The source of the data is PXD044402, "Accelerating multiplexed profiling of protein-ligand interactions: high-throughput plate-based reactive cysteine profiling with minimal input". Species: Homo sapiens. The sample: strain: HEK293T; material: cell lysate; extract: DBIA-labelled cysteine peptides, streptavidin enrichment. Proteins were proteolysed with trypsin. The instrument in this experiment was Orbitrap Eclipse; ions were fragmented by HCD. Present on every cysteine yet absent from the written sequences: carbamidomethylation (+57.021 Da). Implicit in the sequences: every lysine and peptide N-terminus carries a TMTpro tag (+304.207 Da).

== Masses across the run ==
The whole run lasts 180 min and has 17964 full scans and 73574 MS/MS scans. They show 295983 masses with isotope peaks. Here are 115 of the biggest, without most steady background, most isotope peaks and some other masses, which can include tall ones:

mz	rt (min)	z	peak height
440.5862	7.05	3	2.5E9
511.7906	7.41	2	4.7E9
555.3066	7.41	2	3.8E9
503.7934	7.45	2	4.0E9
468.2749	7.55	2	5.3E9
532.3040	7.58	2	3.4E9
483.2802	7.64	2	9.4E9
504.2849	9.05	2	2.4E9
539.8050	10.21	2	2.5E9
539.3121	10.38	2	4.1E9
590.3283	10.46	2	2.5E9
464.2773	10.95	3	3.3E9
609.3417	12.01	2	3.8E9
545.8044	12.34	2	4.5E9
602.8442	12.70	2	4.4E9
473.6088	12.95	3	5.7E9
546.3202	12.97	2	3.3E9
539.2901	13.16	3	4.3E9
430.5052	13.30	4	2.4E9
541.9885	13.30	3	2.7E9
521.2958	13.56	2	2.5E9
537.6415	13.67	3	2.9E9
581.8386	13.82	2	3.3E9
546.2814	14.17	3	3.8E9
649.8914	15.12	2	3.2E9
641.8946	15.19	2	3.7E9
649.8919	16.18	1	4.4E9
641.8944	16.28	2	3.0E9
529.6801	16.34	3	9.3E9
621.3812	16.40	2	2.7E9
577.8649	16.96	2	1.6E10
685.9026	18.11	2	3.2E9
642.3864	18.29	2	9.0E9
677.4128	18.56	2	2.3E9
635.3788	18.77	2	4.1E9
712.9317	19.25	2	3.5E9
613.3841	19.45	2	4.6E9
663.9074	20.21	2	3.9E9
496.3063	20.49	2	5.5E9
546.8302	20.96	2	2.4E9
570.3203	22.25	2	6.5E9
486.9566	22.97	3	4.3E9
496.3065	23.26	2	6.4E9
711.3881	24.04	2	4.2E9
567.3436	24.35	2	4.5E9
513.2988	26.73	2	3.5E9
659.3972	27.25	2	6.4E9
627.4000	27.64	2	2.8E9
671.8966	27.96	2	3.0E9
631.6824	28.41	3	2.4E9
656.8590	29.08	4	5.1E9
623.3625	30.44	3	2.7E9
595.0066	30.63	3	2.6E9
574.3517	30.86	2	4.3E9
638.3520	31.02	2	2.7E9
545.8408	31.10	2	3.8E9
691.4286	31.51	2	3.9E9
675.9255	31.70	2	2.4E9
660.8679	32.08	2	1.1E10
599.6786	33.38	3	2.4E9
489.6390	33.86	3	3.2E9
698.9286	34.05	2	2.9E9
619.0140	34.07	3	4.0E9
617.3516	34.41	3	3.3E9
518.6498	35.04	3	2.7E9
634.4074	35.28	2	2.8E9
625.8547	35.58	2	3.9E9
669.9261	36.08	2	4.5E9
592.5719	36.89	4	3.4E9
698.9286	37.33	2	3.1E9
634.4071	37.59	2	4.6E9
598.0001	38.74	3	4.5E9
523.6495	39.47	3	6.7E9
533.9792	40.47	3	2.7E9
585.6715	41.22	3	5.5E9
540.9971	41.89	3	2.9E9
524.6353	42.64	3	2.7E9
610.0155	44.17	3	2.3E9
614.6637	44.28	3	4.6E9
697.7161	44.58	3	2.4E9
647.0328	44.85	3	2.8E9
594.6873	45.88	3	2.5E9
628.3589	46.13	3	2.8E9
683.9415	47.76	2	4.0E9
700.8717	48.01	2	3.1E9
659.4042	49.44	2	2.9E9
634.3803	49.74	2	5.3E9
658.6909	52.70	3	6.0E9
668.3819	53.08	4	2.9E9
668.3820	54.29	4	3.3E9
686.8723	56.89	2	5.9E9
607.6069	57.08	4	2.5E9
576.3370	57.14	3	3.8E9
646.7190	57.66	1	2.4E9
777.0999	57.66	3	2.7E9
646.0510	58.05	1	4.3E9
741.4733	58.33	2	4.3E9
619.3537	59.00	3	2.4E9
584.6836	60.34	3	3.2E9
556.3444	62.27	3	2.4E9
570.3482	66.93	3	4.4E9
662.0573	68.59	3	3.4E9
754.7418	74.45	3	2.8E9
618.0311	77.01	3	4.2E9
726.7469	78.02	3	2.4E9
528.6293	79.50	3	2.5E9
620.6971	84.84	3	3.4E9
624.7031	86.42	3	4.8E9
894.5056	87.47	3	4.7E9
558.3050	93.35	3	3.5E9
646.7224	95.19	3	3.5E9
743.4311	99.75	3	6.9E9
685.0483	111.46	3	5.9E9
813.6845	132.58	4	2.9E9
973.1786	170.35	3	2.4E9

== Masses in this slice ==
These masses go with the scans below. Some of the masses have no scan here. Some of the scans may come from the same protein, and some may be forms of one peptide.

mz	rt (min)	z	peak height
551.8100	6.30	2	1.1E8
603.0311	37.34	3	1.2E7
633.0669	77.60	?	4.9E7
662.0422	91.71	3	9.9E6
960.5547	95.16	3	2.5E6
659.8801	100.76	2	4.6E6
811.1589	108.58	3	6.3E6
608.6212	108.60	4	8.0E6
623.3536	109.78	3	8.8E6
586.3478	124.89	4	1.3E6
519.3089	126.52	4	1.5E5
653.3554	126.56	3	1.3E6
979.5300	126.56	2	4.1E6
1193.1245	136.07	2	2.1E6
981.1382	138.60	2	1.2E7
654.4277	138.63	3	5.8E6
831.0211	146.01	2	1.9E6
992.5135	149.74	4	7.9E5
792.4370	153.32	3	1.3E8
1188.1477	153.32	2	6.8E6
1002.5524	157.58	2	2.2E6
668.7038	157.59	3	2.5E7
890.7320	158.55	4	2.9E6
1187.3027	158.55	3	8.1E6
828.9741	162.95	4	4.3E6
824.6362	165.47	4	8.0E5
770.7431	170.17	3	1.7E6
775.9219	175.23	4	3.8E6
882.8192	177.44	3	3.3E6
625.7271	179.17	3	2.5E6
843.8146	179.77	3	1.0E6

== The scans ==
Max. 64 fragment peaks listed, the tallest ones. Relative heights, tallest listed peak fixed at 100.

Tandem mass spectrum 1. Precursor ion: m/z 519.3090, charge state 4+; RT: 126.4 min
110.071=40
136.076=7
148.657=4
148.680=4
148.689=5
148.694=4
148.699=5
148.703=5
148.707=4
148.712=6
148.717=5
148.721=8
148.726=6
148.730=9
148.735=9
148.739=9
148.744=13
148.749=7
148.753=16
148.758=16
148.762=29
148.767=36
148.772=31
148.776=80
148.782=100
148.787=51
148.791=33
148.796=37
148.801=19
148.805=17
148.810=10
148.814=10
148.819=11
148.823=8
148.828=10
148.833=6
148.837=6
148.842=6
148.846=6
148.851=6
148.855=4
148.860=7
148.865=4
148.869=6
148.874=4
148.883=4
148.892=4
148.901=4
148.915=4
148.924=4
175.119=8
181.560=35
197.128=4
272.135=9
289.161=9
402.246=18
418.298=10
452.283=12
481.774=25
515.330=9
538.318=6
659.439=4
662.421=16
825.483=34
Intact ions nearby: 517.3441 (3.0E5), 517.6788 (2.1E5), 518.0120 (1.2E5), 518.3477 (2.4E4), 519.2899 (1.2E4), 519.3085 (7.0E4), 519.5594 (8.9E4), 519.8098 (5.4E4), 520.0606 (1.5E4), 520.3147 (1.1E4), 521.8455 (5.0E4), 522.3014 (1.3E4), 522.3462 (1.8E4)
Fragment ions: imm(H) = 110.071, b4 = 825.483, b5++ = 481.774, y3 = 402.246, b3 = 662.421, b1 = 452.283, y2 = 289.161, y2-NH3 = 272.135, y4 = 515.330, y1 = 175.119, imm(Y) = 136.076, b6++ = 538.318
Call: FPIYHLLLSGNLLNR (0.99)
Source protein: SLIT and NTRK-like protein 5 (SLITRK5, O94991)

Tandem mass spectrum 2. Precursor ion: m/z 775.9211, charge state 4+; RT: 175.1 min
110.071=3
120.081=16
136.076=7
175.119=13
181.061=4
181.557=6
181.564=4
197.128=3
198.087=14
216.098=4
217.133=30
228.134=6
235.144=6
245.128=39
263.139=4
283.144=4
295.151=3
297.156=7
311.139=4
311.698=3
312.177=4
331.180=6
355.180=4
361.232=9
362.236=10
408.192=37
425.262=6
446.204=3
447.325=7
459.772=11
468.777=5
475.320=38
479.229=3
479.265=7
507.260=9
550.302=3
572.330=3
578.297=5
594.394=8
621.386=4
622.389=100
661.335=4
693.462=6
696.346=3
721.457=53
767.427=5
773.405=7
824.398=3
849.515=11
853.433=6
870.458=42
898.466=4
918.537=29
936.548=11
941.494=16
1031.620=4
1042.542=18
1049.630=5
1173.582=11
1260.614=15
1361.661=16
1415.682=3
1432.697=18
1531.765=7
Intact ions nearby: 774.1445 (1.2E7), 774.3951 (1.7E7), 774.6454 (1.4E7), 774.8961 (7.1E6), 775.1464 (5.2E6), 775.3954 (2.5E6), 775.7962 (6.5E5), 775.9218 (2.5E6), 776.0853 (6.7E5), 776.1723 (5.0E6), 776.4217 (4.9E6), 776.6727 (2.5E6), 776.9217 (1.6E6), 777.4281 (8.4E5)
Fragment ions: b3 = 622.389, b4 = 721.457, y7 = 870.458, internal-PF = 245.128, b2 = 475.320, internal-PFY = 408.192, internal-PF-CO = 217.133, b6-H2O = 918.537, y9 = 1042.542, y13 = 1432.697, imm(F) = 120.081, y12 = 1361.661, y8 = 941.494, y11 = 1260.614, internal-QS-H2O = 198.087, y1 = 175.119, b6 = 936.548, b5 = 849.515, y10 = 1173.582, b1 = 362.236, internal-PFYV = 507.260, a3 = 594.394, y14 = 1531.765, a2 = 447.325, imm(Y) = 136.076, y6 = 773.405, y3 = 425.262, internal-VQ = 228.134, internal-YV-CO = 235.144, a4 = 693.462, y7-NH3 = 853.433, internal-PFYVA = 578.297, b7 = 1049.630, y2 = 312.177, b7-H2O = 1031.620, internal-FY = 311.139, internal-YV = 263.139, internal-FY-CO = 283.144, internal-QS = 216.098, y4 = 572.330, imm(H) = 110.071, y2-NH3 = 295.151, internal-PSNFLH = 696.346, internal-PSNF = 446.204, y13-NH3 = 1415.682
Call: GIFVQSLIPFYVATSMTAPSNFLHR (0.99)
Source protein: Inactive hydroxysteroid dehydrogenase-like protein 1 (HSDL1, Q3SXM5)

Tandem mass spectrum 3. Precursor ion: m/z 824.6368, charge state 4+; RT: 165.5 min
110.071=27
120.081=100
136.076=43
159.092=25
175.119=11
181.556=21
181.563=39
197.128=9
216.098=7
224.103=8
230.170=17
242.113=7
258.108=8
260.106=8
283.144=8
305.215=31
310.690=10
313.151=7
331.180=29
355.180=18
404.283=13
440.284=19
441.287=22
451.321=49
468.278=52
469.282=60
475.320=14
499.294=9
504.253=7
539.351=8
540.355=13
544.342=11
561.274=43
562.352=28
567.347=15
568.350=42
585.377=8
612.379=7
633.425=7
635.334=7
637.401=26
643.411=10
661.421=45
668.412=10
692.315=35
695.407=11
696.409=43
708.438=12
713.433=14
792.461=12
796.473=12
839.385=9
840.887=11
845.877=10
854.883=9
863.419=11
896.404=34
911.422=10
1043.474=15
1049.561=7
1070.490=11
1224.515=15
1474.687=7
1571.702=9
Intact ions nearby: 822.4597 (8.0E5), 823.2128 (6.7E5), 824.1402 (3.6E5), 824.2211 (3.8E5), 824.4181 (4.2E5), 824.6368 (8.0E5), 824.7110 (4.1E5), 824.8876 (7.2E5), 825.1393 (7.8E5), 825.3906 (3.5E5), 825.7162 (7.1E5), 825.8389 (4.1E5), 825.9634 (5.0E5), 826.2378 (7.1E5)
Fragment ions: imm(F) = 120.081, y5 = 561.274, y6 = 692.315, y8 = 896.404, whole tag = 305.215, imm(H) = 110.071, y9 = 1043.474, b11 = 1224.515, b8 = 863.419, b20++ = 1070.490, y1 = 175.119, b16++ = 911.422, b15-H2O++ = 845.877, b15++ = 854.883, y7 = 839.385, b14 = 1571.702, b4 = 635.334, y4 = 504.253, y14 = 1474.687
Call: EGSGGGGGMDDIFSHIFGGGLFGFMGNQSR (0.90)
Source protein: DnaJ homolog subfamily A member 2 (DNAJA2, O60884)

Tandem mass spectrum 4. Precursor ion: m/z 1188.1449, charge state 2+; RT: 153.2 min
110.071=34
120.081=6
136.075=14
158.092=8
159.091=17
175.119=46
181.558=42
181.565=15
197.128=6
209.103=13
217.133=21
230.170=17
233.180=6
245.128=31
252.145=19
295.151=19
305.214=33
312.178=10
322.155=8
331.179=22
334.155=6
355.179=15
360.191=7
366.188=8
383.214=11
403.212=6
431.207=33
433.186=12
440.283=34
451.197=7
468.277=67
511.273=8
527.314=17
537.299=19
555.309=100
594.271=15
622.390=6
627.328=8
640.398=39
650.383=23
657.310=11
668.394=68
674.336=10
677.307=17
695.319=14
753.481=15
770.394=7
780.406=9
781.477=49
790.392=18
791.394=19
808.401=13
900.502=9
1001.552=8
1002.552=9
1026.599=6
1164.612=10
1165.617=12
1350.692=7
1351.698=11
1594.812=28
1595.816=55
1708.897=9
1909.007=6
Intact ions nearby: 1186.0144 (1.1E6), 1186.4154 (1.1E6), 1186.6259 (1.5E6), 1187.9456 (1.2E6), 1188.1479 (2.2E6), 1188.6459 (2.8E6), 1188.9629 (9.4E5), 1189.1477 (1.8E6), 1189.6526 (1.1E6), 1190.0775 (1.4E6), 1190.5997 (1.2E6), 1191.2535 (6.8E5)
Fragment ions: b2 = 555.309, b3 = 668.394, b1 = 468.277, b4 = 781.477, y1 = 175.119, a3 = 640.398, a1 = 440.283, imm(H) = 110.071, internal-PFW = 431.207, whole tag = 305.214, internal-PF = 245.128, y12 = 1594.812, b3-H2O = 650.383, internal-PF-CO = 217.133, b2-H2O = 537.299, y2-NH3 = 295.151, a2 = 527.314, imm(W) = 159.091, internal-PFWY = 594.271, a4 = 753.481, imm(Y) = 136.075, internal-PFWYT = 695.319, internal-AH = 209.103, internal-PFWYTL = 808.401, y9 iso1 = 1165.617, internal-WYT-H2O = 433.186, y3 = 383.214, y10 iso1 = 1351.698, y5-NH3 = 657.310, y5 = 674.336, y9 = 1164.612, y2 = 312.178, y8 iso1 = 1002.552, y7 = 900.502, y4 = 511.273, y8 = 1001.552, y3-NH3 = 366.188, y1-NH3 = 158.092, internal-WYT = 451.197, y10 = 1350.692, y6-NH3 = 770.394, internal-FW = 334.155, imm(F) = 120.081
Call: YSLLPFWYTLLYQAHR (0.99)
Source protein: Neutral alpha-glucosidase AB (GANAB, Q14697)

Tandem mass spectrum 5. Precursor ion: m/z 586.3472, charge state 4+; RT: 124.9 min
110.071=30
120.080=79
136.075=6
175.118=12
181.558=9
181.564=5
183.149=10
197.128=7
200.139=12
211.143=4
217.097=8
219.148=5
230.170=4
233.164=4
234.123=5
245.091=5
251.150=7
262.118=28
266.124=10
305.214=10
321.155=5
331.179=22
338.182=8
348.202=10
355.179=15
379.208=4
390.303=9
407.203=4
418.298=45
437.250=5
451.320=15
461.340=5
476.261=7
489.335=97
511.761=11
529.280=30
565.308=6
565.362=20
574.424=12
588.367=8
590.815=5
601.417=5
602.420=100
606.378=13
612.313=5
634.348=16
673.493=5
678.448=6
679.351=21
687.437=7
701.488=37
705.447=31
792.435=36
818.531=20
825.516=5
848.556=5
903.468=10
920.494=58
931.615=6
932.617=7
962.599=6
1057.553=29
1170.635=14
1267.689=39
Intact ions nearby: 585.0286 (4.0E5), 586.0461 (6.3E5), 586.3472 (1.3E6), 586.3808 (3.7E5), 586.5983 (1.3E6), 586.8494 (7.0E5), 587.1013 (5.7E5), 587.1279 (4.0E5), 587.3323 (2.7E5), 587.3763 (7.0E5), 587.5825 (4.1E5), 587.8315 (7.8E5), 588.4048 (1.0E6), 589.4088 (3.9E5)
Fragment ions: b3 = 602.420, b2 = 489.335, imm(F) = 120.080, y7 = 920.494, b1 = 418.298, y10 = 1267.689, b4 = 701.488, y6 = 792.435, imm(H) = 110.071, y8++ = 529.280, y8 = 1057.553, internal-FN = 262.118, y5 = 679.351, y10++ = 634.348, y9 = 1170.635, a3 = 574.424, y1 = 175.118, internal-HQ = 266.124, whole tag = 305.214, internal-IP-CO = 183.149, y7-NH3 = 903.468, internal-PLH = 348.202, a1 = 390.303, y2 = 338.182, internal-LH = 251.150, internal-PLHQ = 476.261, y4 = 565.308, imm(Y) = 136.075, b6 = 962.599, b5 = 848.556, y3 = 437.250, internal-FN-CO = 234.123, y2-NH3 = 321.155, a4 = 673.493, a2 = 461.340, internal-LHQ = 379.208, internal-IP = 211.143
Call: LALVFNIPLHQINQVYR (0.99)
Source protein: Upstream-binding protein 1 (UBP1, Q9NZI7)

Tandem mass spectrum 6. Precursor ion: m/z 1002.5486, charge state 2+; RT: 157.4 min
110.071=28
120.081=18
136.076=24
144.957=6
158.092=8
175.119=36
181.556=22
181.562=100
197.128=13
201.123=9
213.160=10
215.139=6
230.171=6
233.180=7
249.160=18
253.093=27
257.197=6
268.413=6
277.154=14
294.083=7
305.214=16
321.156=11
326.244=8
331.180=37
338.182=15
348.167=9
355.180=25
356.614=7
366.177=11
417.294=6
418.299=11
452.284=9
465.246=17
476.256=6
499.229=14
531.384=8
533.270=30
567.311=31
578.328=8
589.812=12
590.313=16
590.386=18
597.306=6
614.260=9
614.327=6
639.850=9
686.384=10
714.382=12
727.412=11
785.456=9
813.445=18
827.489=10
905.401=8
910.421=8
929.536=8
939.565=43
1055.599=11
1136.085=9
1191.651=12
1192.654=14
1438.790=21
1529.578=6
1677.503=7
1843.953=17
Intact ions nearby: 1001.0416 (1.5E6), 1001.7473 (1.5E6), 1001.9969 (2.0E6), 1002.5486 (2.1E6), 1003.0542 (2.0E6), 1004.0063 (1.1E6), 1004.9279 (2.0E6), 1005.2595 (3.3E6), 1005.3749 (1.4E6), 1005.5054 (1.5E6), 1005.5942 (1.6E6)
Fragment ions: y7 = 939.565, y1 = 175.119, b2 = 567.311, b6++ = 533.270, imm(H) = 110.071, imm(Y) = 136.076, imm(F) = 120.081, b4 = 813.445, internal-VHDL = 465.246, whole tag = 305.214, b7++ iso1 = 590.313, y2 = 338.182, internal-DFVH = 499.229, y9 iso1 = 1192.654, b3 = 714.382, b7++ = 589.812, y9 = 1191.651, internal-HDL = 366.177, y2-NH3 = 321.156, y5 = 727.412, a3 = 686.384, b1 = 452.284, a4 = 785.456, internal-LVL = 326.244, y1-NH3 = 158.092, y4 = 614.327, y4-NH3 = 597.306
Call: FDFVHDLVLYLYR (0.99)
Source protein: Clathrin heavy chain 1 (CLTC, Q00610)

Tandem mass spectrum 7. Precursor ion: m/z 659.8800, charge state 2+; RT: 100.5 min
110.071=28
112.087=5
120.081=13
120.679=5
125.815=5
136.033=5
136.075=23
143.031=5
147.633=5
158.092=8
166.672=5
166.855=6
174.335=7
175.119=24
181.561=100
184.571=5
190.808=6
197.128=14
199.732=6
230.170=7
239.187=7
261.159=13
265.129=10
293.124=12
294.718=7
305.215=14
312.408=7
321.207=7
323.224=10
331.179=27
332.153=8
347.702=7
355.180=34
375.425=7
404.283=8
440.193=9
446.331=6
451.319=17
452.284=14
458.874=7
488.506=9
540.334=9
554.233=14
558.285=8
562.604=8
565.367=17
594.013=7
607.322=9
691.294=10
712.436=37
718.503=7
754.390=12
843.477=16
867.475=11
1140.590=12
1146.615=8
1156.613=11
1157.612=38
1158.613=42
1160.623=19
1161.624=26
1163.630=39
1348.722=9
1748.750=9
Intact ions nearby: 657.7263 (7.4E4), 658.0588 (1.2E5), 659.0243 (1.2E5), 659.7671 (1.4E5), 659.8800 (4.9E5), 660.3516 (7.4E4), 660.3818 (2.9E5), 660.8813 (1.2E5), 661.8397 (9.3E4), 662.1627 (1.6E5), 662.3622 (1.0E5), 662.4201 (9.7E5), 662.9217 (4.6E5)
Fragment ions: b3 = 712.436, y1 = 175.119, b2 = 565.367, b4 = 843.477, whole tag = 305.215, b1 = 452.284, imm(F) = 120.081, y6 = 754.390, y7 = 867.475, y5 = 607.322, y1-NH3 = 158.092, imm(R-NH3) = 112.087
Call: FIFMLSTR (0.95)
Source protein: SWI/SNF-related matrix-associated actin-dependent regulator of chromatin subfamily A member 1 (SMARCA1, P28370)

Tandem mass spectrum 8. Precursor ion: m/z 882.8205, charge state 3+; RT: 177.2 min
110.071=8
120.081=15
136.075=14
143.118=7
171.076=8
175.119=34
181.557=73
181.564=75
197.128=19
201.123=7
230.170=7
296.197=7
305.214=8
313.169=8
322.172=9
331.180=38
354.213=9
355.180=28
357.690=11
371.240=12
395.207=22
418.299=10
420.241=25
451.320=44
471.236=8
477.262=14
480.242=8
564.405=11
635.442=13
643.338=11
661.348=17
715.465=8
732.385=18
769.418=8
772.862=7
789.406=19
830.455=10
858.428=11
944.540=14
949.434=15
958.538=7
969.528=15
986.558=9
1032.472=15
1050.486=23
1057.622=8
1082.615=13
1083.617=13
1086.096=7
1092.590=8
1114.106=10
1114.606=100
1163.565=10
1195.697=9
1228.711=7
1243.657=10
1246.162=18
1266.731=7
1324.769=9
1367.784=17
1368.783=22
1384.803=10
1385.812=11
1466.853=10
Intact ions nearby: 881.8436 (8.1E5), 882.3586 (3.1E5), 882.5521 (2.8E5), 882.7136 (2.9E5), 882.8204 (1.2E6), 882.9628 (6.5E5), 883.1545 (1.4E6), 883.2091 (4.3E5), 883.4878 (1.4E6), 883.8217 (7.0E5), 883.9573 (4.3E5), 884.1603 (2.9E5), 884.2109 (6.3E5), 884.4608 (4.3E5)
Fragment ions: y1 = 175.119, b1 = 420.241, b8 = 1050.486, y13-NH3 iso1 = 1368.783, b6 = 789.406, b5 = 732.385, y13-NH3 = 1367.784, b4 = 661.348, b7 = 949.434, y9-NH3 = 969.528, b8-H2O = 1032.472, b2 = 477.262, y10-NH3 iso1 = 1083.617, y10-NH3 = 1082.615, y3 = 371.240, y13 iso1 = 1385.812, b4-H2O = 643.338, y22++ = 1114.106, y14-NH3 = 1466.853, b9 = 1163.565, y13 = 1384.803, y3-NH3 = 354.213, y11-NH3 = 1195.697, y9 = 986.558, whole tag = 305.214, y7-NH3 = 769.418, y12-NH3 = 1266.731
Call: DGPSAGCTIVTALLSLAMGRPVR (0.99)
Source protein: Lon protease homolog, mitochondrial (LONP1, P36776)

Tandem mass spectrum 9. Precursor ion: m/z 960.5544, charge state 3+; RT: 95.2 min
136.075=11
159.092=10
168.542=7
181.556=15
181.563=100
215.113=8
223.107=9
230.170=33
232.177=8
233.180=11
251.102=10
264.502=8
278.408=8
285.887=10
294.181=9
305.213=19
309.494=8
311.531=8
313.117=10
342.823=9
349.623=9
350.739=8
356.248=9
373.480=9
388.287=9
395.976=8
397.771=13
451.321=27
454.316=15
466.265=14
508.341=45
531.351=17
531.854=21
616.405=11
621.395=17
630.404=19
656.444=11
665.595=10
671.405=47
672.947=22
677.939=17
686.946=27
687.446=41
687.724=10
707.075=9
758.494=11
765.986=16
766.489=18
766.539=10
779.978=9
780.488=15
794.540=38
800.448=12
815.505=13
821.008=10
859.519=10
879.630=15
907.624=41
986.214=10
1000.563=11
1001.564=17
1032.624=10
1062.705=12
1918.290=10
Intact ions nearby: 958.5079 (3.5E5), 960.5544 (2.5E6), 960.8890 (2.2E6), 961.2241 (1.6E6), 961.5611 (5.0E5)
Fragment ions: y3 = 671.405, y2 = 508.341, b3 = 907.624, b8++ iso1 = 687.446, b2 = 794.540, b8++ = 686.946, y1 = 451.321, b5++ iso1 = 531.854, b7++ = 630.404, whole tag = 305.213, b8-H2O++ = 677.939, b7-H2O++ = 621.395, b5++ = 531.351, a3 = 879.630, b3++ = 454.316, internal-PGPTL = 466.265, b10++ = 815.505, b2++ = 397.771, y4 = 800.448, y6 = 1000.563, imm(Y) = 136.075, a2 = 766.539, imm(W) = 159.092, b9++ = 779.978
Call: GKLPGPTLWASYSLEYGK (0.99)
Source protein: Adenine phosphoribosyltransferase (APRT, P07741)

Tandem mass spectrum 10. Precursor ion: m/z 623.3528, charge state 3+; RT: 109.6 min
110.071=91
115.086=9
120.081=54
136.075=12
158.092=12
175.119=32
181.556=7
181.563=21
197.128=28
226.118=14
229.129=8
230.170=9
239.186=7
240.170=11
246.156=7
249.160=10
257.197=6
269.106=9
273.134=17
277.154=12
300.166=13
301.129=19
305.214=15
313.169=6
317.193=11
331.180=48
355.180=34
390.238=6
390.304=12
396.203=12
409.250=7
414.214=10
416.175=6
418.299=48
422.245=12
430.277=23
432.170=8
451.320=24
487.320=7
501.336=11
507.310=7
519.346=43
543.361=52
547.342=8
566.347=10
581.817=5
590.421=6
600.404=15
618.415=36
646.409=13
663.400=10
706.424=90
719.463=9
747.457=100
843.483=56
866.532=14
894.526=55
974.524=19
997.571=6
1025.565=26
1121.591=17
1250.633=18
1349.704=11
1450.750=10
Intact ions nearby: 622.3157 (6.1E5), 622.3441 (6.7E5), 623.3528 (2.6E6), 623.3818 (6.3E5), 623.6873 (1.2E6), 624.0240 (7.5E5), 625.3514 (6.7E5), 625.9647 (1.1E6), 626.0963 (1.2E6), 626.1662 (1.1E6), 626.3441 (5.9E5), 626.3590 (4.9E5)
Fragment ions: b4 = 747.457, imm(H) = 110.071, y6 = 706.424, y7 = 843.483, b5 = 894.526, imm(F) = 120.081, y5 = 543.361, b1 = 418.299, b2 = 519.346, b3 = 618.415, y1 = 175.119, b6 = 1025.565, y4 = 430.277, y8 = 974.524, internal-HY = 301.129, y10 = 1250.633, y9 = 1121.591, internal-HY-CO = 273.134, b3-H2O = 600.404, whole tag = 305.214, a5 = 866.532, y3-NH3 = 300.166, a1 = 390.304, internal-YI = 277.154, imm(Y) = 136.075, y7++ = 422.245, y1-NH3 = 158.092, b2-H2O = 501.336, y3 = 317.193, y11 = 1349.704, internal-YI-CO = 249.160, y12 = 1450.750, internal-HYI = 414.214, a4 = 719.463, internal-MH = 269.106, internal-MHY = 432.170, y2-NH3 = 229.129, y2 = 246.156, a3 = 590.421, internal-YII = 390.238, a6 = 997.571, internal-FMH = 416.175, b7++ = 581.817
Call: LTVEFMHYIIAAR (0.99)
Source protein: Pescadillo homolog (PES1, O00541)

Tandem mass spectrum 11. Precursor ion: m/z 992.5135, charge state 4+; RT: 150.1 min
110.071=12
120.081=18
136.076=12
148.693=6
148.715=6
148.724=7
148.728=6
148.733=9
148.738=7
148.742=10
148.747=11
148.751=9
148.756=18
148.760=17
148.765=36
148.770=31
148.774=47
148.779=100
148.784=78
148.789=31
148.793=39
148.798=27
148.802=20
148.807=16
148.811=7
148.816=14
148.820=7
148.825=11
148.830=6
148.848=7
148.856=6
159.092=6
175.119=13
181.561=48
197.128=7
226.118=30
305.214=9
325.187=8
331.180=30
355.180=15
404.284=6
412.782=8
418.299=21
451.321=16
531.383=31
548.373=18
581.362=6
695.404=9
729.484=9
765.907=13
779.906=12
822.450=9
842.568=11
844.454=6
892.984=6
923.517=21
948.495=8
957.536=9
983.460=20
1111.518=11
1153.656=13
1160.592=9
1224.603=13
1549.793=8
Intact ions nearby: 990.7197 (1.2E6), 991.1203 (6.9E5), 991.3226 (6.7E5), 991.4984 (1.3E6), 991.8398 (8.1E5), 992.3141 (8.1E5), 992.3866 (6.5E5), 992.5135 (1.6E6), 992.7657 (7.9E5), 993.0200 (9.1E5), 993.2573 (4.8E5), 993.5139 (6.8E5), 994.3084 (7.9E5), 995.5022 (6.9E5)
Fragment ions: b1 = 418.299, b5 = 923.517, imm(F) = 120.081, y10 = 1153.656, y1 = 175.119, imm(Y) = 136.076, imm(H) = 110.071, whole tag = 305.214, b3 = 695.404, y8 = 957.536, y7 = 844.454, b2 = 581.362
Call: LYNLDVFQYELYNPM(+15.99)ALYGSVPVLLAHNPHR (0.75)
Source protein: Neutral alpha-glucosidase AB (GANAB, Q14697), if the peptide is right

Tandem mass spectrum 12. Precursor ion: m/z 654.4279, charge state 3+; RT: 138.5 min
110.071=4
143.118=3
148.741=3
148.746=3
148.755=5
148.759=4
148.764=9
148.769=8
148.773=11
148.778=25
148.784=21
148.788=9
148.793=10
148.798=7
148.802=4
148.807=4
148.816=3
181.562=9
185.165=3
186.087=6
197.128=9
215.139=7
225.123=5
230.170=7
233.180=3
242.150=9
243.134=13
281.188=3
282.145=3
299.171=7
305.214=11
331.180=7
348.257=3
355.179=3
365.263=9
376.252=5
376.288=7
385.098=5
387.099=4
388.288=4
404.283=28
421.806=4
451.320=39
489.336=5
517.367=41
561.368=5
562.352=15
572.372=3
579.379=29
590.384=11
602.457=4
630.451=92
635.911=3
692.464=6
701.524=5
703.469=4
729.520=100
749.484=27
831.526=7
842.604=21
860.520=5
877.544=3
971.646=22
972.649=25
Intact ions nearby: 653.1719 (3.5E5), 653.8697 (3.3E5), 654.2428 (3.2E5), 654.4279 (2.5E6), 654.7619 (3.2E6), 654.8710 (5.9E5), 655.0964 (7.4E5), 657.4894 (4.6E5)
Fragment ions: b4 = 729.520, b3 = 630.451, b2 = 517.367, y1 = 451.320, y2 = 579.379, b1 = 404.283, y4 = 749.484, b6 iso1 = 972.649, b6 = 971.646, b5 = 842.604, y2-NH3 = 562.352, internal-LE = 243.134, whole tag = 305.214, internal-LQ = 242.150, internal-LQG = 299.171, a1 = 376.288, internal-LE-CO = 215.139, y3 = 692.464, internal-QG = 186.087, y5-NH3 = 860.520, internal-LE-H2O = 225.123, a4 = 701.524, y2-H2O = 561.368, a3 = 602.457, y5 = 877.544
Call: VLLVLELQGLQK (0.99)
Source protein: Neutral alpha-glucosidase AB (GANAB, Q14697)

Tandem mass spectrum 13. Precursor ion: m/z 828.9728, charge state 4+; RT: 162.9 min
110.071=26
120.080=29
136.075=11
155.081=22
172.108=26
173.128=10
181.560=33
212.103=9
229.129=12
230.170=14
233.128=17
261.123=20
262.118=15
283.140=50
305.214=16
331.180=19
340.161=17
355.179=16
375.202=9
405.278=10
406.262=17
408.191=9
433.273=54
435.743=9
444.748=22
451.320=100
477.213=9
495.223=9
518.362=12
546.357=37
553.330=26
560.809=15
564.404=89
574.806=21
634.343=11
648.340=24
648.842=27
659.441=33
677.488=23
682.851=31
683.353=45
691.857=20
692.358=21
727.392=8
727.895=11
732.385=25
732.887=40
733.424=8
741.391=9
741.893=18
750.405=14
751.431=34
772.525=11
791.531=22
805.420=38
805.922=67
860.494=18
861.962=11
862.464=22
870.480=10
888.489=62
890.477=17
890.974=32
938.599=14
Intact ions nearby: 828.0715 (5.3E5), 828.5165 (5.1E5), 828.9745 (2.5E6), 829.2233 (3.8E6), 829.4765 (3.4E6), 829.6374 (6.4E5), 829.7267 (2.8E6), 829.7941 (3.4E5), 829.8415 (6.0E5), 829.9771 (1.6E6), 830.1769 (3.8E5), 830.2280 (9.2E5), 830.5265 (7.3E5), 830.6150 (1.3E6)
Fragment ions: y1 = 451.320, y2 = 564.404, b11++ iso1 = 805.922, b5 = 888.489, internal-PGQ = 283.140, b9-H2O++ iso1 = 683.353, b10-H2O++ iso1 = 732.887, b11++ = 805.420, b4 = 751.431, b13++ iso1 = 890.974, b9-H2O++ = 682.851, imm(F) = 120.080, b8++ iso1 = 648.842, imm(H) = 110.071, b2 = 553.330, b10-H2O++ = 732.385, b8++ = 648.340, y3 = 677.488, internal-GP = 155.081, b5++ = 444.748, b12++ iso1 = 862.464, y4 = 791.531, b7++ = 574.806, b9++ iso1 = 692.358, b9++ = 691.857, internal-PY = 261.123, a5 = 860.494, internal-GPGQ = 340.161, internal-PY-CO = 233.128, b13++ = 890.477, b1 = 406.262, whole tag = 305.214, internal-FN = 262.118, y5 = 938.599, b12++ = 861.962, imm(Y) = 136.075, b5-H2O = 870.480, internal-GPG = 212.103, internal-PYF = 408.191, internal-PYFS = 495.223, internal-LFN = 375.202, b10++ = 741.391, b5-H2O++ = 435.743, b4-H2O = 733.424
Call: TFPTHPYFSVQLGPGQLSLFNLLK (0.99)
Source protein: TBC1 domain family member 4 (TBC1D4, O60343)

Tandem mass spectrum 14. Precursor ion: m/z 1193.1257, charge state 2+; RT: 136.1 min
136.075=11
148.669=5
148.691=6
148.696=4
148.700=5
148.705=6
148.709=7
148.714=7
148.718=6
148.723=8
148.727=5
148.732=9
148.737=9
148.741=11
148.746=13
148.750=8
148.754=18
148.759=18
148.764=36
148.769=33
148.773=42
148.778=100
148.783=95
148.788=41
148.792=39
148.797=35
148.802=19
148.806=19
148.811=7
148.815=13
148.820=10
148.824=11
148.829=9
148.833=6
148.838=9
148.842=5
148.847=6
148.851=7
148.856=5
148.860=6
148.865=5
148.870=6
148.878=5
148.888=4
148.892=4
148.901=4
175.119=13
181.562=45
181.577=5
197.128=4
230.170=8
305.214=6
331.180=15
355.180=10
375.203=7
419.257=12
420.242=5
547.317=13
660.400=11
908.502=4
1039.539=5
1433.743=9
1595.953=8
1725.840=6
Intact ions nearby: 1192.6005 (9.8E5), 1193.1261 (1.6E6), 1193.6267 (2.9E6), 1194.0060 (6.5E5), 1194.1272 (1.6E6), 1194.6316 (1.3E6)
Fragment ions: y1 = 175.119, b2 = 547.317, b1 = 419.257, b3 = 660.400, imm(Y) = 136.075, y12 = 1433.743, y14 = 1725.840, whole tag = 305.214, b6 = 1039.539
Call: NQLYESYYLNFISAISR (0.90)
Source protein: Sec1 family domain-containing protein 1 (SCFD1, Q8WVM8)

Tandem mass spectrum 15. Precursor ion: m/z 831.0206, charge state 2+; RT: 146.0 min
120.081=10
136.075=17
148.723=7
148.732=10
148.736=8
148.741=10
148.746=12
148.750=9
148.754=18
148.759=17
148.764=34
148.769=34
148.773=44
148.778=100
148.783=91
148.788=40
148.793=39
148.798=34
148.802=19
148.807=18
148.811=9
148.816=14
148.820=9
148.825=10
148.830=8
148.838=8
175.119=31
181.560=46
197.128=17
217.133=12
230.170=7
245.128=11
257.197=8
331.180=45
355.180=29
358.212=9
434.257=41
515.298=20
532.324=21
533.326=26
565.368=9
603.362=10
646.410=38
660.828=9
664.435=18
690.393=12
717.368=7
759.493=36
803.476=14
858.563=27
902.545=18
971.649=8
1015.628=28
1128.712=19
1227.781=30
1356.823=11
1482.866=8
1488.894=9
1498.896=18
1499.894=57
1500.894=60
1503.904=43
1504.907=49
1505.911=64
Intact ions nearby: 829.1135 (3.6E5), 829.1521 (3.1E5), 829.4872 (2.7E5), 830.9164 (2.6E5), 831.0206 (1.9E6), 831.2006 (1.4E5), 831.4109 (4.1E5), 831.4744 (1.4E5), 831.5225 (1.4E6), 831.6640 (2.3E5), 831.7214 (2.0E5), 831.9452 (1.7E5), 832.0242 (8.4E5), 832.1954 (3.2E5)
Fragment ions: b1 = 434.257, b3 = 646.410, b4 = 759.493, y1 = 175.119, y11 = 1227.781, y9 = 1015.628, b5 = 858.563, b2 = 533.326, y4 = 532.324, y4-NH3 = 515.298, y10 = 1128.712, y8 = 902.545, y7 = 803.476, y6 = 690.393, imm(F) = 120.081, y5 = 603.362, internal-PFL = 358.212, b6 = 971.649
Call: EVILVLSAPFLR (0.99)
Source protein: TBC1 domain family member 4 (TBC1D4, O60343)

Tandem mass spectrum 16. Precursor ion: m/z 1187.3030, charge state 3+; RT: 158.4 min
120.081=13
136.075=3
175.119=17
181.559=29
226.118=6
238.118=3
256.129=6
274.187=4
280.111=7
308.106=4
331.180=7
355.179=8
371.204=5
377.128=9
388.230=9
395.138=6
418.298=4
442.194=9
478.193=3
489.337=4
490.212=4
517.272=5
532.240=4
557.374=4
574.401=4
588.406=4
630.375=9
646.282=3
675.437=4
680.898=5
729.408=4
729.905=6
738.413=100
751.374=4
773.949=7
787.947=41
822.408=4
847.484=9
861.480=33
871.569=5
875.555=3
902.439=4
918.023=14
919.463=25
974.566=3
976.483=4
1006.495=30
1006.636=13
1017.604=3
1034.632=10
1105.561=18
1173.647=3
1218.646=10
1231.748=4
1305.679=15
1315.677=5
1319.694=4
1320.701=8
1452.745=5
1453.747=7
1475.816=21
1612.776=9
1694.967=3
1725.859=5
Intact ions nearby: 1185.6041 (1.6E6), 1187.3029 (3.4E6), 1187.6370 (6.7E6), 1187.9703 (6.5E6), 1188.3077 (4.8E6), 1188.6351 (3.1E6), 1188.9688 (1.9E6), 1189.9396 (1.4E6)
Fragment ions: b10++ = 738.413, b11++ = 787.947, b12++ = 861.480, y9 = 1006.495, y8 = 919.463, b10 = 1475.816, y10 = 1105.561, y1 = 175.119, y12 = 1305.679, b13++ = 918.023, imm(F) = 120.081, a6 = 1006.636, b6 = 1034.632, y11 = 1218.646, y14 = 1612.776, b8++ = 630.375, internal-CFS-H2O = 377.128, internal-PQTD = 442.194, y3 = 388.230, y13 iso1 = 1453.747, internal-CF-CO = 280.111, internal-SPA = 256.129, internal-CFS = 395.138, internal-PQ = 226.118, b10-NH3++ = 729.905, y13 = 1452.745, y15 = 1725.859, b9++ = 680.898, y3-NH3 = 371.204, b5 = 871.569, y4 = 517.272, internal-CF = 308.106, y7 = 822.408, b10-H2O++ = 729.408, b1 = 418.298, y6 = 751.374, y2 = 274.187, y8-NH3 = 902.439, internal-PASFE = 532.240, b2 = 574.401, b2-NH3 = 557.374, internal-SFEN = 478.193, internal-SPA-H2O = 238.118, internal-PASFEN = 646.282, b6-NH3 = 1017.604, imm(Y) = 136.075, b14++ = 974.566
Call: LRPLSYPQTDVFLICFSLVSPASFENVR (0.99)
Source protein: Ras-related C3 botulinum toxin substrate 1 (RAC1, P63000) (or a close relative)

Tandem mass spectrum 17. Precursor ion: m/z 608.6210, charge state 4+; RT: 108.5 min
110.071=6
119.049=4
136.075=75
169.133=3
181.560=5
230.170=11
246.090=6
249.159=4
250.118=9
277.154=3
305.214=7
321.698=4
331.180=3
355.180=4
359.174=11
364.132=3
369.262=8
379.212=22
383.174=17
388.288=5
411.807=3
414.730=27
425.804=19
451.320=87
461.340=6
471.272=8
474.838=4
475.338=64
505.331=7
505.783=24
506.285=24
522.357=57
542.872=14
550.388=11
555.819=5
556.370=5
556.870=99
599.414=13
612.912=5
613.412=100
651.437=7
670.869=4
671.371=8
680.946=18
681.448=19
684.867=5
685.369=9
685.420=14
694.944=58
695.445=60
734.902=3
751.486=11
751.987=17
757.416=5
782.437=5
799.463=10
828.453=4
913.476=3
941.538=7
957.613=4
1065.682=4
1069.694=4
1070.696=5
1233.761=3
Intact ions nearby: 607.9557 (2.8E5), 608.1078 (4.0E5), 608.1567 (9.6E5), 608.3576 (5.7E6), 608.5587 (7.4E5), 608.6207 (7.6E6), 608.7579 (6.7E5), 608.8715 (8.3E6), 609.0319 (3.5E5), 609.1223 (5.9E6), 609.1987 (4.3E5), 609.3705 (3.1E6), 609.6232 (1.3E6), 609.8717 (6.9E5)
Fragment ions: b5++ = 613.412, b4++ = 556.870, y1 = 451.320, imm(Y) = 136.075, b3++ = 475.338, b6++ iso1 = 695.445, b6++ = 694.944, y2 = 522.357, b2++ = 425.804, b7++ iso1 = 751.987, y3 = 685.420, b7++ = 751.486, internal-LMN = 359.174, y4 = 799.463, b1++ = 369.262, whole tag = 305.214, y2-NH3 = 505.331, internal-MN = 246.090, y4-NH3 = 782.437, internal-YL-CO = 249.159, internal-YL = 277.154, y5-NH3 = 913.476
Call: KLVYLYLMNYAK (0.99)
Source protein: AP-1 complex subunit beta-1 (AP1B1, Q10567) (or a close relative)

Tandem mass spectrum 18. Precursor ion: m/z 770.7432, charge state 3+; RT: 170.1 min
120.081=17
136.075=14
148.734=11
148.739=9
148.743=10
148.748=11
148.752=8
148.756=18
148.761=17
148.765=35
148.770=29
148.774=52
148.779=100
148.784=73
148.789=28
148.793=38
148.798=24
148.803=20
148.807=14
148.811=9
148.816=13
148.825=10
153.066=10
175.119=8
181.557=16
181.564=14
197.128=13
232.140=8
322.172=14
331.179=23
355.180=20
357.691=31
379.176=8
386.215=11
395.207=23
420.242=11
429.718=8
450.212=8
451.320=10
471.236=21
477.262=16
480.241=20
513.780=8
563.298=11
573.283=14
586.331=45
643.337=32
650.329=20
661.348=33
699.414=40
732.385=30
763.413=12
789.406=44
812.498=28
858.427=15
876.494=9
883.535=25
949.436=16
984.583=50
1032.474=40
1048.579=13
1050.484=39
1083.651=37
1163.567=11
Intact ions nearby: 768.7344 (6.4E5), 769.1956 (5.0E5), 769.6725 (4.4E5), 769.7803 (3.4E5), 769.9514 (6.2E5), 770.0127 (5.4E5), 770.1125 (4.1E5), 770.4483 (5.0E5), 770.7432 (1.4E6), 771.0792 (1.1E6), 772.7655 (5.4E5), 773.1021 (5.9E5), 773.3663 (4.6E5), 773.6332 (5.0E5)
Compared with scan 8, the neutral mass is about 336.23 Da lighter. Shared peaks include scan 8's b2, b4, b5, b6, b7, b8, b9 and y1. Shifted by that mass: scan 8's y9 to 650.329 (y6 here), y13 to 1048.579 (y10 here).
Fragment ions: y10-CH4SO = 984.583, y6-CH4SO = 586.331, b6 = 789.406, b8-H2O = 1032.474, y7-CH4SO = 699.414, b8 = 1050.484, y11-CH4SO = 1083.651, b4 = 661.348, b4-H2O = 643.337, b5 = 732.385, y8-CH4SO = 812.498, y9-CH4SO = 883.535, y6 = 650.329, b7 = 949.436, b2 = 477.262, y10 = 1048.579, y7 = 763.413, b9 = 1163.567, y5 = 563.298, b1 = 420.242, y4-CH4SO = 386.215, y8 = 876.494, y4 = 450.212, y1 = 175.119, y2 = 232.140, y3 = 379.176
Call: DGPSAGCTIVTALLSLAM(+15.99)GR (0.99)
Source protein: Lon protease homolog, mitochondrial (LONP1, P36776)

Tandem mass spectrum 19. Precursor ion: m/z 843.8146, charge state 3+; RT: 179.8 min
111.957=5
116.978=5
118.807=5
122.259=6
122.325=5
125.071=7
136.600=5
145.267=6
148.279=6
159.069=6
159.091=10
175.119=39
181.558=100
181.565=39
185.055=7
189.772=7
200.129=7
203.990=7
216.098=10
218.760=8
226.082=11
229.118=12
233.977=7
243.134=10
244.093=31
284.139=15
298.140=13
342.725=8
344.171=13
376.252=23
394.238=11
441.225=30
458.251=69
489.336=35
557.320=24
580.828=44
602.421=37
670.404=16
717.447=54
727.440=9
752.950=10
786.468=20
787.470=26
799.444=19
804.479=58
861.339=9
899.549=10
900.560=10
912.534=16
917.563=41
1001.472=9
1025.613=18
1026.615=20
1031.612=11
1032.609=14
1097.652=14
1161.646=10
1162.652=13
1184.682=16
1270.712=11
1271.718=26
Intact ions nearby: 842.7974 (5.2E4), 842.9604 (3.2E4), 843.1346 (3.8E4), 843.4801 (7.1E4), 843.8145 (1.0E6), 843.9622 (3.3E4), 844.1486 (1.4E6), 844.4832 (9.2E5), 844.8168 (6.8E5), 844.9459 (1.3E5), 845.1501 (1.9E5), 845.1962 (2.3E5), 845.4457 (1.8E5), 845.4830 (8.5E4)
Fragment ions: y3 = 458.251, b5 = 804.479, b4 = 717.447, b6 = 917.563, y1 = 175.119, b3 = 602.421, b2 = 489.336, internal-NE = 244.093, y3-NH3 = 441.225, y4 = 557.320, b1 = 376.252, y8 iso1 = 1026.615, b5-H2O = 786.468, y6 = 799.444, y8 = 1025.613, y7 = 912.534, y5 = 670.404, internal-PW = 284.139, b7 iso1 = 1032.609, y2-NH3 = 344.171, internal-LD = 229.118, b7 = 1031.612, y11 = 1270.712, internal-NE-H2O = 226.082, internal-LE = 243.134, internal-NE-CO = 216.098, b6-H2O = 899.549, imm(W) = 159.091
Call: ALLDSLNEVSSALLELVPWR (0.99)
Source protein: Dystonin (DST, Q03001)

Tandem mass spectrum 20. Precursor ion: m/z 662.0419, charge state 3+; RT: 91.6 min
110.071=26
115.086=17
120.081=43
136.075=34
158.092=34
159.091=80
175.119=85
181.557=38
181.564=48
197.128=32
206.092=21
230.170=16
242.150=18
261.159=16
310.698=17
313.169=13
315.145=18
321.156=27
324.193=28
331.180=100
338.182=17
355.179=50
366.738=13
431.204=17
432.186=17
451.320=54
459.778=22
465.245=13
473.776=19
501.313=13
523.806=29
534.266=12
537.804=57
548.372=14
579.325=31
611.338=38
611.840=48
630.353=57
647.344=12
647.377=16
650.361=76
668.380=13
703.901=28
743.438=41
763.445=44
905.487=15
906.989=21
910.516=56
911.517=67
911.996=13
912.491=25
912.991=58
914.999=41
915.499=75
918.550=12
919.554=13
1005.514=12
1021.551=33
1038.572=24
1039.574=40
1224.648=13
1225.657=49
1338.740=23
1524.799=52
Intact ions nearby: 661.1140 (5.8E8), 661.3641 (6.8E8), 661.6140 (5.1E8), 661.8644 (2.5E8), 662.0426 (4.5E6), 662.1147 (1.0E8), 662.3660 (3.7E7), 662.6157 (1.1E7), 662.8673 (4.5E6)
Fragment ions: y1 = 175.119, imm(W) = 159.091, y5 = 650.361, b6++ = 537.804, b3-NH3 = 630.353, y7 = 910.516, b7++ iso1 = 611.840, y6 = 763.445, imm(F) = 120.081, b4-NH3 = 743.438, b7++ = 611.338, imm(Y) = 136.075, y1-NH3 = 158.092, y8-NH3 = 1021.551, y4 = 579.325, b3++ = 324.193, y2-NH3 = 321.156, y8 = 1038.572, b5++ = 473.776, internal-WQ = 315.145, internal-LQ = 242.150, y2 = 338.182, b3 = 647.377, internal-FL = 261.159, y9 = 1224.648, b2-NH3 = 501.313
Call: RGEIWQFLALQYR (0.99)
Source protein: TBC1 domain family member 4 (TBC1D4, O60343)

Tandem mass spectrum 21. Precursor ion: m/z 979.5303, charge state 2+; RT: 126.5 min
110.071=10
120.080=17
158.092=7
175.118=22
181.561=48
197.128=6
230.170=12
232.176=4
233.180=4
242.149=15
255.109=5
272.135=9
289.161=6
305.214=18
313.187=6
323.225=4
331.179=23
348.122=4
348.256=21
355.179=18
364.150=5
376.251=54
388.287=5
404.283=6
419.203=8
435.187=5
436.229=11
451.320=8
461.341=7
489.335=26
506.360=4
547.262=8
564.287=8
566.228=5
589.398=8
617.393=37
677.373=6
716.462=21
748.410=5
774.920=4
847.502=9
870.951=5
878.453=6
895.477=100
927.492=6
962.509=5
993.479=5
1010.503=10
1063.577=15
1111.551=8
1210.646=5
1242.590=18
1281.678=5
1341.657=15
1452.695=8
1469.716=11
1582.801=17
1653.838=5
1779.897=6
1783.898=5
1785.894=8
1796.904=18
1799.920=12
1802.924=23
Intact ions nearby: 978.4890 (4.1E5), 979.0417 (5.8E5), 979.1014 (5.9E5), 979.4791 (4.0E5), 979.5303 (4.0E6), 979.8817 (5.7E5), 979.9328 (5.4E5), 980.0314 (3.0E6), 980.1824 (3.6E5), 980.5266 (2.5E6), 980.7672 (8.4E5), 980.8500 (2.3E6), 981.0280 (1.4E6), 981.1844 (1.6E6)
Fragment ions: y7 = 895.477, b1 = 376.251, b3 = 617.393, b2 = 489.335, y1 = 175.118, a1 = 348.256, b4 = 716.462, whole tag = 305.214, y10 = 1242.590, imm(F) = 120.080, y13 = 1582.801, internal-LQ = 242.149, y11 = 1341.657, b7 = 1063.577, y12 = 1469.716, y3 = 436.229, y8 = 1010.503, y2-NH3 = 272.135, b5 = 847.502, y3-NH3 = 419.203, y9 = 1111.551, y4 = 564.287, a3 = 589.398, y12-NH3 = 1452.695, y4-NH3 = 547.262, a2 = 461.341, y1-NH3 = 158.092, y7-NH3 = 878.453, internal-AIQ = 313.187, y2 = 289.161, y5 = 677.373, y6 = 748.410, y8-NH3 = 993.479, b8 = 1210.646, internal-TDF = 364.150, b9 = 1281.678, internal-TDFA = 435.187, internal-MTD = 348.122
Call: ALQVMTDFAIQFNR (0.99)
Source protein: AP-1 complex subunit beta-1 (AP1B1, Q10567)

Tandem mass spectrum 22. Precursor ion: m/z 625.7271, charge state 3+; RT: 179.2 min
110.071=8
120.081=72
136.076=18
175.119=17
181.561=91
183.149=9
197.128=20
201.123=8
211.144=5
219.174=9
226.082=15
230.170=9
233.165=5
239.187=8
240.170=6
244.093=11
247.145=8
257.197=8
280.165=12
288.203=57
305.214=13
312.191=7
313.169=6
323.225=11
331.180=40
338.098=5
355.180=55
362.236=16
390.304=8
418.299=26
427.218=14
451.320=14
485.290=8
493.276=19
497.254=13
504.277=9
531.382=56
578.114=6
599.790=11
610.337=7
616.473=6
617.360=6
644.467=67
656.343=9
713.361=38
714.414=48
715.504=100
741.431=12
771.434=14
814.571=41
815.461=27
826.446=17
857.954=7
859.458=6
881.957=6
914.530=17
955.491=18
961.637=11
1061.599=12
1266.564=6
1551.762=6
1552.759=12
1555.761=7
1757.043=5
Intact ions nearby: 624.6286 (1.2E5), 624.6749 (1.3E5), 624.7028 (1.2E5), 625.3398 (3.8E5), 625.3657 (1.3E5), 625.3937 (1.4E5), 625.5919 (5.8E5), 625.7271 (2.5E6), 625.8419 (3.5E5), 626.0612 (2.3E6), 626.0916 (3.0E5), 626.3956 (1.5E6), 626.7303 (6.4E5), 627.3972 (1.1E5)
Fragment ions: b4 = 715.504, imm(F) = 120.081, b3 = 644.467, y2 = 288.203, b2 = 531.382, y6 = 714.414, b5 = 814.571, y7 = 815.461, b1 = 418.299, y8 = 914.530, y1 = 175.119, internal-PLTD = 427.218, whole tag = 305.214, y9 = 1061.599, b6 = 961.637, internal-PL-CO = 183.149, y4 = 504.277, a1 = 390.304, internal-VT = 201.123, internal-VF = 247.145, internal-TPL = 312.191, y5 = 617.360, a3 = 616.473, internal-PL = 211.144
Call: LLLAVFVTPLTDLR (0.99)
Source protein: DNA mismatch repair protein Msh2 (MSH2, P43246)

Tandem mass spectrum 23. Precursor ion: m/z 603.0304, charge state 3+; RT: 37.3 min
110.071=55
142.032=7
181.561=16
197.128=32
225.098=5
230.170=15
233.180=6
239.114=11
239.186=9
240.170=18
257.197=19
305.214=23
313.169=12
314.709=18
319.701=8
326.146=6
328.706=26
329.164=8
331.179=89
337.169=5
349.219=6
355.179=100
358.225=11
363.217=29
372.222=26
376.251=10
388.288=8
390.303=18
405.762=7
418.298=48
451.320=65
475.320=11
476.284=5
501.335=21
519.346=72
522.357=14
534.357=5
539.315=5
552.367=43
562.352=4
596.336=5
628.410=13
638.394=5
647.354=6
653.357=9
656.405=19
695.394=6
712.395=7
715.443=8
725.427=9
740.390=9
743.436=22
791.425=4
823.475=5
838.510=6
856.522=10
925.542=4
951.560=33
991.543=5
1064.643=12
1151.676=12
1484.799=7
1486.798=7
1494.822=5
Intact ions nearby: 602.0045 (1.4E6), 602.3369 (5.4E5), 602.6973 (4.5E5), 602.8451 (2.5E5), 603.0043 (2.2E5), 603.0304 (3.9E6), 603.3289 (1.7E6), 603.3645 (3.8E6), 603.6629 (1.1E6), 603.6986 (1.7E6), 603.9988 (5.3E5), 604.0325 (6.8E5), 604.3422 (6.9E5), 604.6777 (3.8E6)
Fragment ions: b2 = 519.346, imm(H) = 110.071, b1 = 418.298, y5 = 951.560, b4-H2O++ = 363.217, b3++ = 328.706, b4++ = 372.222, whole tag = 305.214, b4 = 743.436, b2-H2O = 501.335, b3 = 656.405, a1 = 390.303, a3 = 628.410, y6 = 1064.643, y7 = 1151.676, internal-TH = 239.114, b5 = 856.522, b4-H2O = 725.427, a4 = 715.443, b3-H2O++ = 319.701, y9++ = 695.394, b5-H2O = 838.510, internal-THS = 326.146, b3-H2O = 638.394, y5++ = 476.284, internal-KE-CO = 534.357, internal-HS = 225.098, internal-KE = 562.352
Call: ITHSLQSKER (0.20) / IHTSLQSKER (0.10)

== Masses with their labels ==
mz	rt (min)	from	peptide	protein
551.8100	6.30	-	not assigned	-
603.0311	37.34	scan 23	ITHSLQSKER (only a guess)	-
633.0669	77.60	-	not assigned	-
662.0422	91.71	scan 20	RGEIWQFLALQYR	TBC1D4
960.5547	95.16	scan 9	GKLPGPTLWASYSLEYGK	APRT
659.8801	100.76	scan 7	FIFMLSTR	SMARCA1
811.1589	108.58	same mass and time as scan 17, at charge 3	KLVYLYLMNYAK	AP1B1 (or a close relative)
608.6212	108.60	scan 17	KLVYLYLMNYAK	AP1B1 (or a close relative)
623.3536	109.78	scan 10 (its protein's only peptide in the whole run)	LTVEFMHYIIAAR	PES1 (rests on one peptide)
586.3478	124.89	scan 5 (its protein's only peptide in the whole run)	LALVFNIPLHQINQVYR	UBP1 (rests on one peptide)
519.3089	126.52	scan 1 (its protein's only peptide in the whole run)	FPIYHLLLSGNLLNR	SLITRK5 (rests on one peptide)
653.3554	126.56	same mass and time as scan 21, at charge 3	ALQVMTDFAIQFNR	AP1B1
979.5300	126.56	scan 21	ALQVMTDFAIQFNR	AP1B1
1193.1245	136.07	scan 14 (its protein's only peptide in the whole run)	NQLYESYYLNFISAISR	SCFD1 (rests on one peptide)
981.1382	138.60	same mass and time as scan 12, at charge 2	VLLVLELQGLQK	GANAB
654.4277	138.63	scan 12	VLLVLELQGLQK	GANAB
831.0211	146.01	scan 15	EVILVLSAPFLR	TBC1D4
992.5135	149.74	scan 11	LYNLDVFQYELYNPM(+15.99)ALYGSVPVLLAHNPHR (uncertain)	GANAB, if the peptide is right
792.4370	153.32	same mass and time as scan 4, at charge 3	YSLLPFWYTLLYQAHR	GANAB
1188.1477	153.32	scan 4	YSLLPFWYTLLYQAHR	GANAB
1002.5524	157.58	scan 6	FDFVHDLVLYLYR	CLTC
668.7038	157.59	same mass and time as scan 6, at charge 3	FDFVHDLVLYLYR	CLTC
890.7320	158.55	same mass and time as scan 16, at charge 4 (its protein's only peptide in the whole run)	LRPLSYPQTDVFLICFSLVSPASFENVR	RAC1 (or a close relative) (rests on one peptide)
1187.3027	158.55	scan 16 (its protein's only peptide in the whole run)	LRPLSYPQTDVFLICFSLVSPASFENVR	RAC1 (or a close relative) (rests on one peptide)
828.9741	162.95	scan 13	TFPTHPYFSVQLGPGQLSLFNLLK	TBC1D4
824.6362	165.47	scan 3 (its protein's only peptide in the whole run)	EGSGGGGGMDDIFSHIFGGGLFGFMGNQSR	DNAJA2 (rests on one peptide)
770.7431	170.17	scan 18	DGPSAGCTIVTALLSLAM(+15.99)GR	LONP1
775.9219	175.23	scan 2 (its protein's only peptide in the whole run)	GIFVQSLIPFYVATSMTAPSNFLHR	HSDL1 (rests on one peptide)
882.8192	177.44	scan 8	DGPSAGCTIVTALLSLAMGRPVR	LONP1
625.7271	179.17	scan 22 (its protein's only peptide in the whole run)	LLLAVFVTPLTDLR	MSH2 (rests on one peptide)
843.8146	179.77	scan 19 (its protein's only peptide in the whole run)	ALLDSLNEVSSALLELVPWR	DST (rests on one peptide)

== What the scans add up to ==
- Scans 4 and 12: 2 peptides of Neutral alpha-glucosidase AB (GANAB, Q14697). These scans cover residues 85-96 and 705-720 of its 944 residues. Scan 11 may belong here too.
- Scans 8 and 18: 2 peptides of Lon protease homolog, mitochondrial (LONP1, P36776). These scans cover residues 852-874 of its 959 residues.
- Scans 13, 15 and 20: 3 peptides of TBC1 domain family member 4 (TBC1D4, O60343). These scans cover residues 81-92, 924-936 and 973-996 of its 1298 residues.
- Scans 17 and 21: 2 peptides of AP-1 complex subunit beta-1 (AP1B1, Q10567). These scans cover residues 67-78 and 755-768 of its 949 residues. 1 of the peptides could also come from a close relative.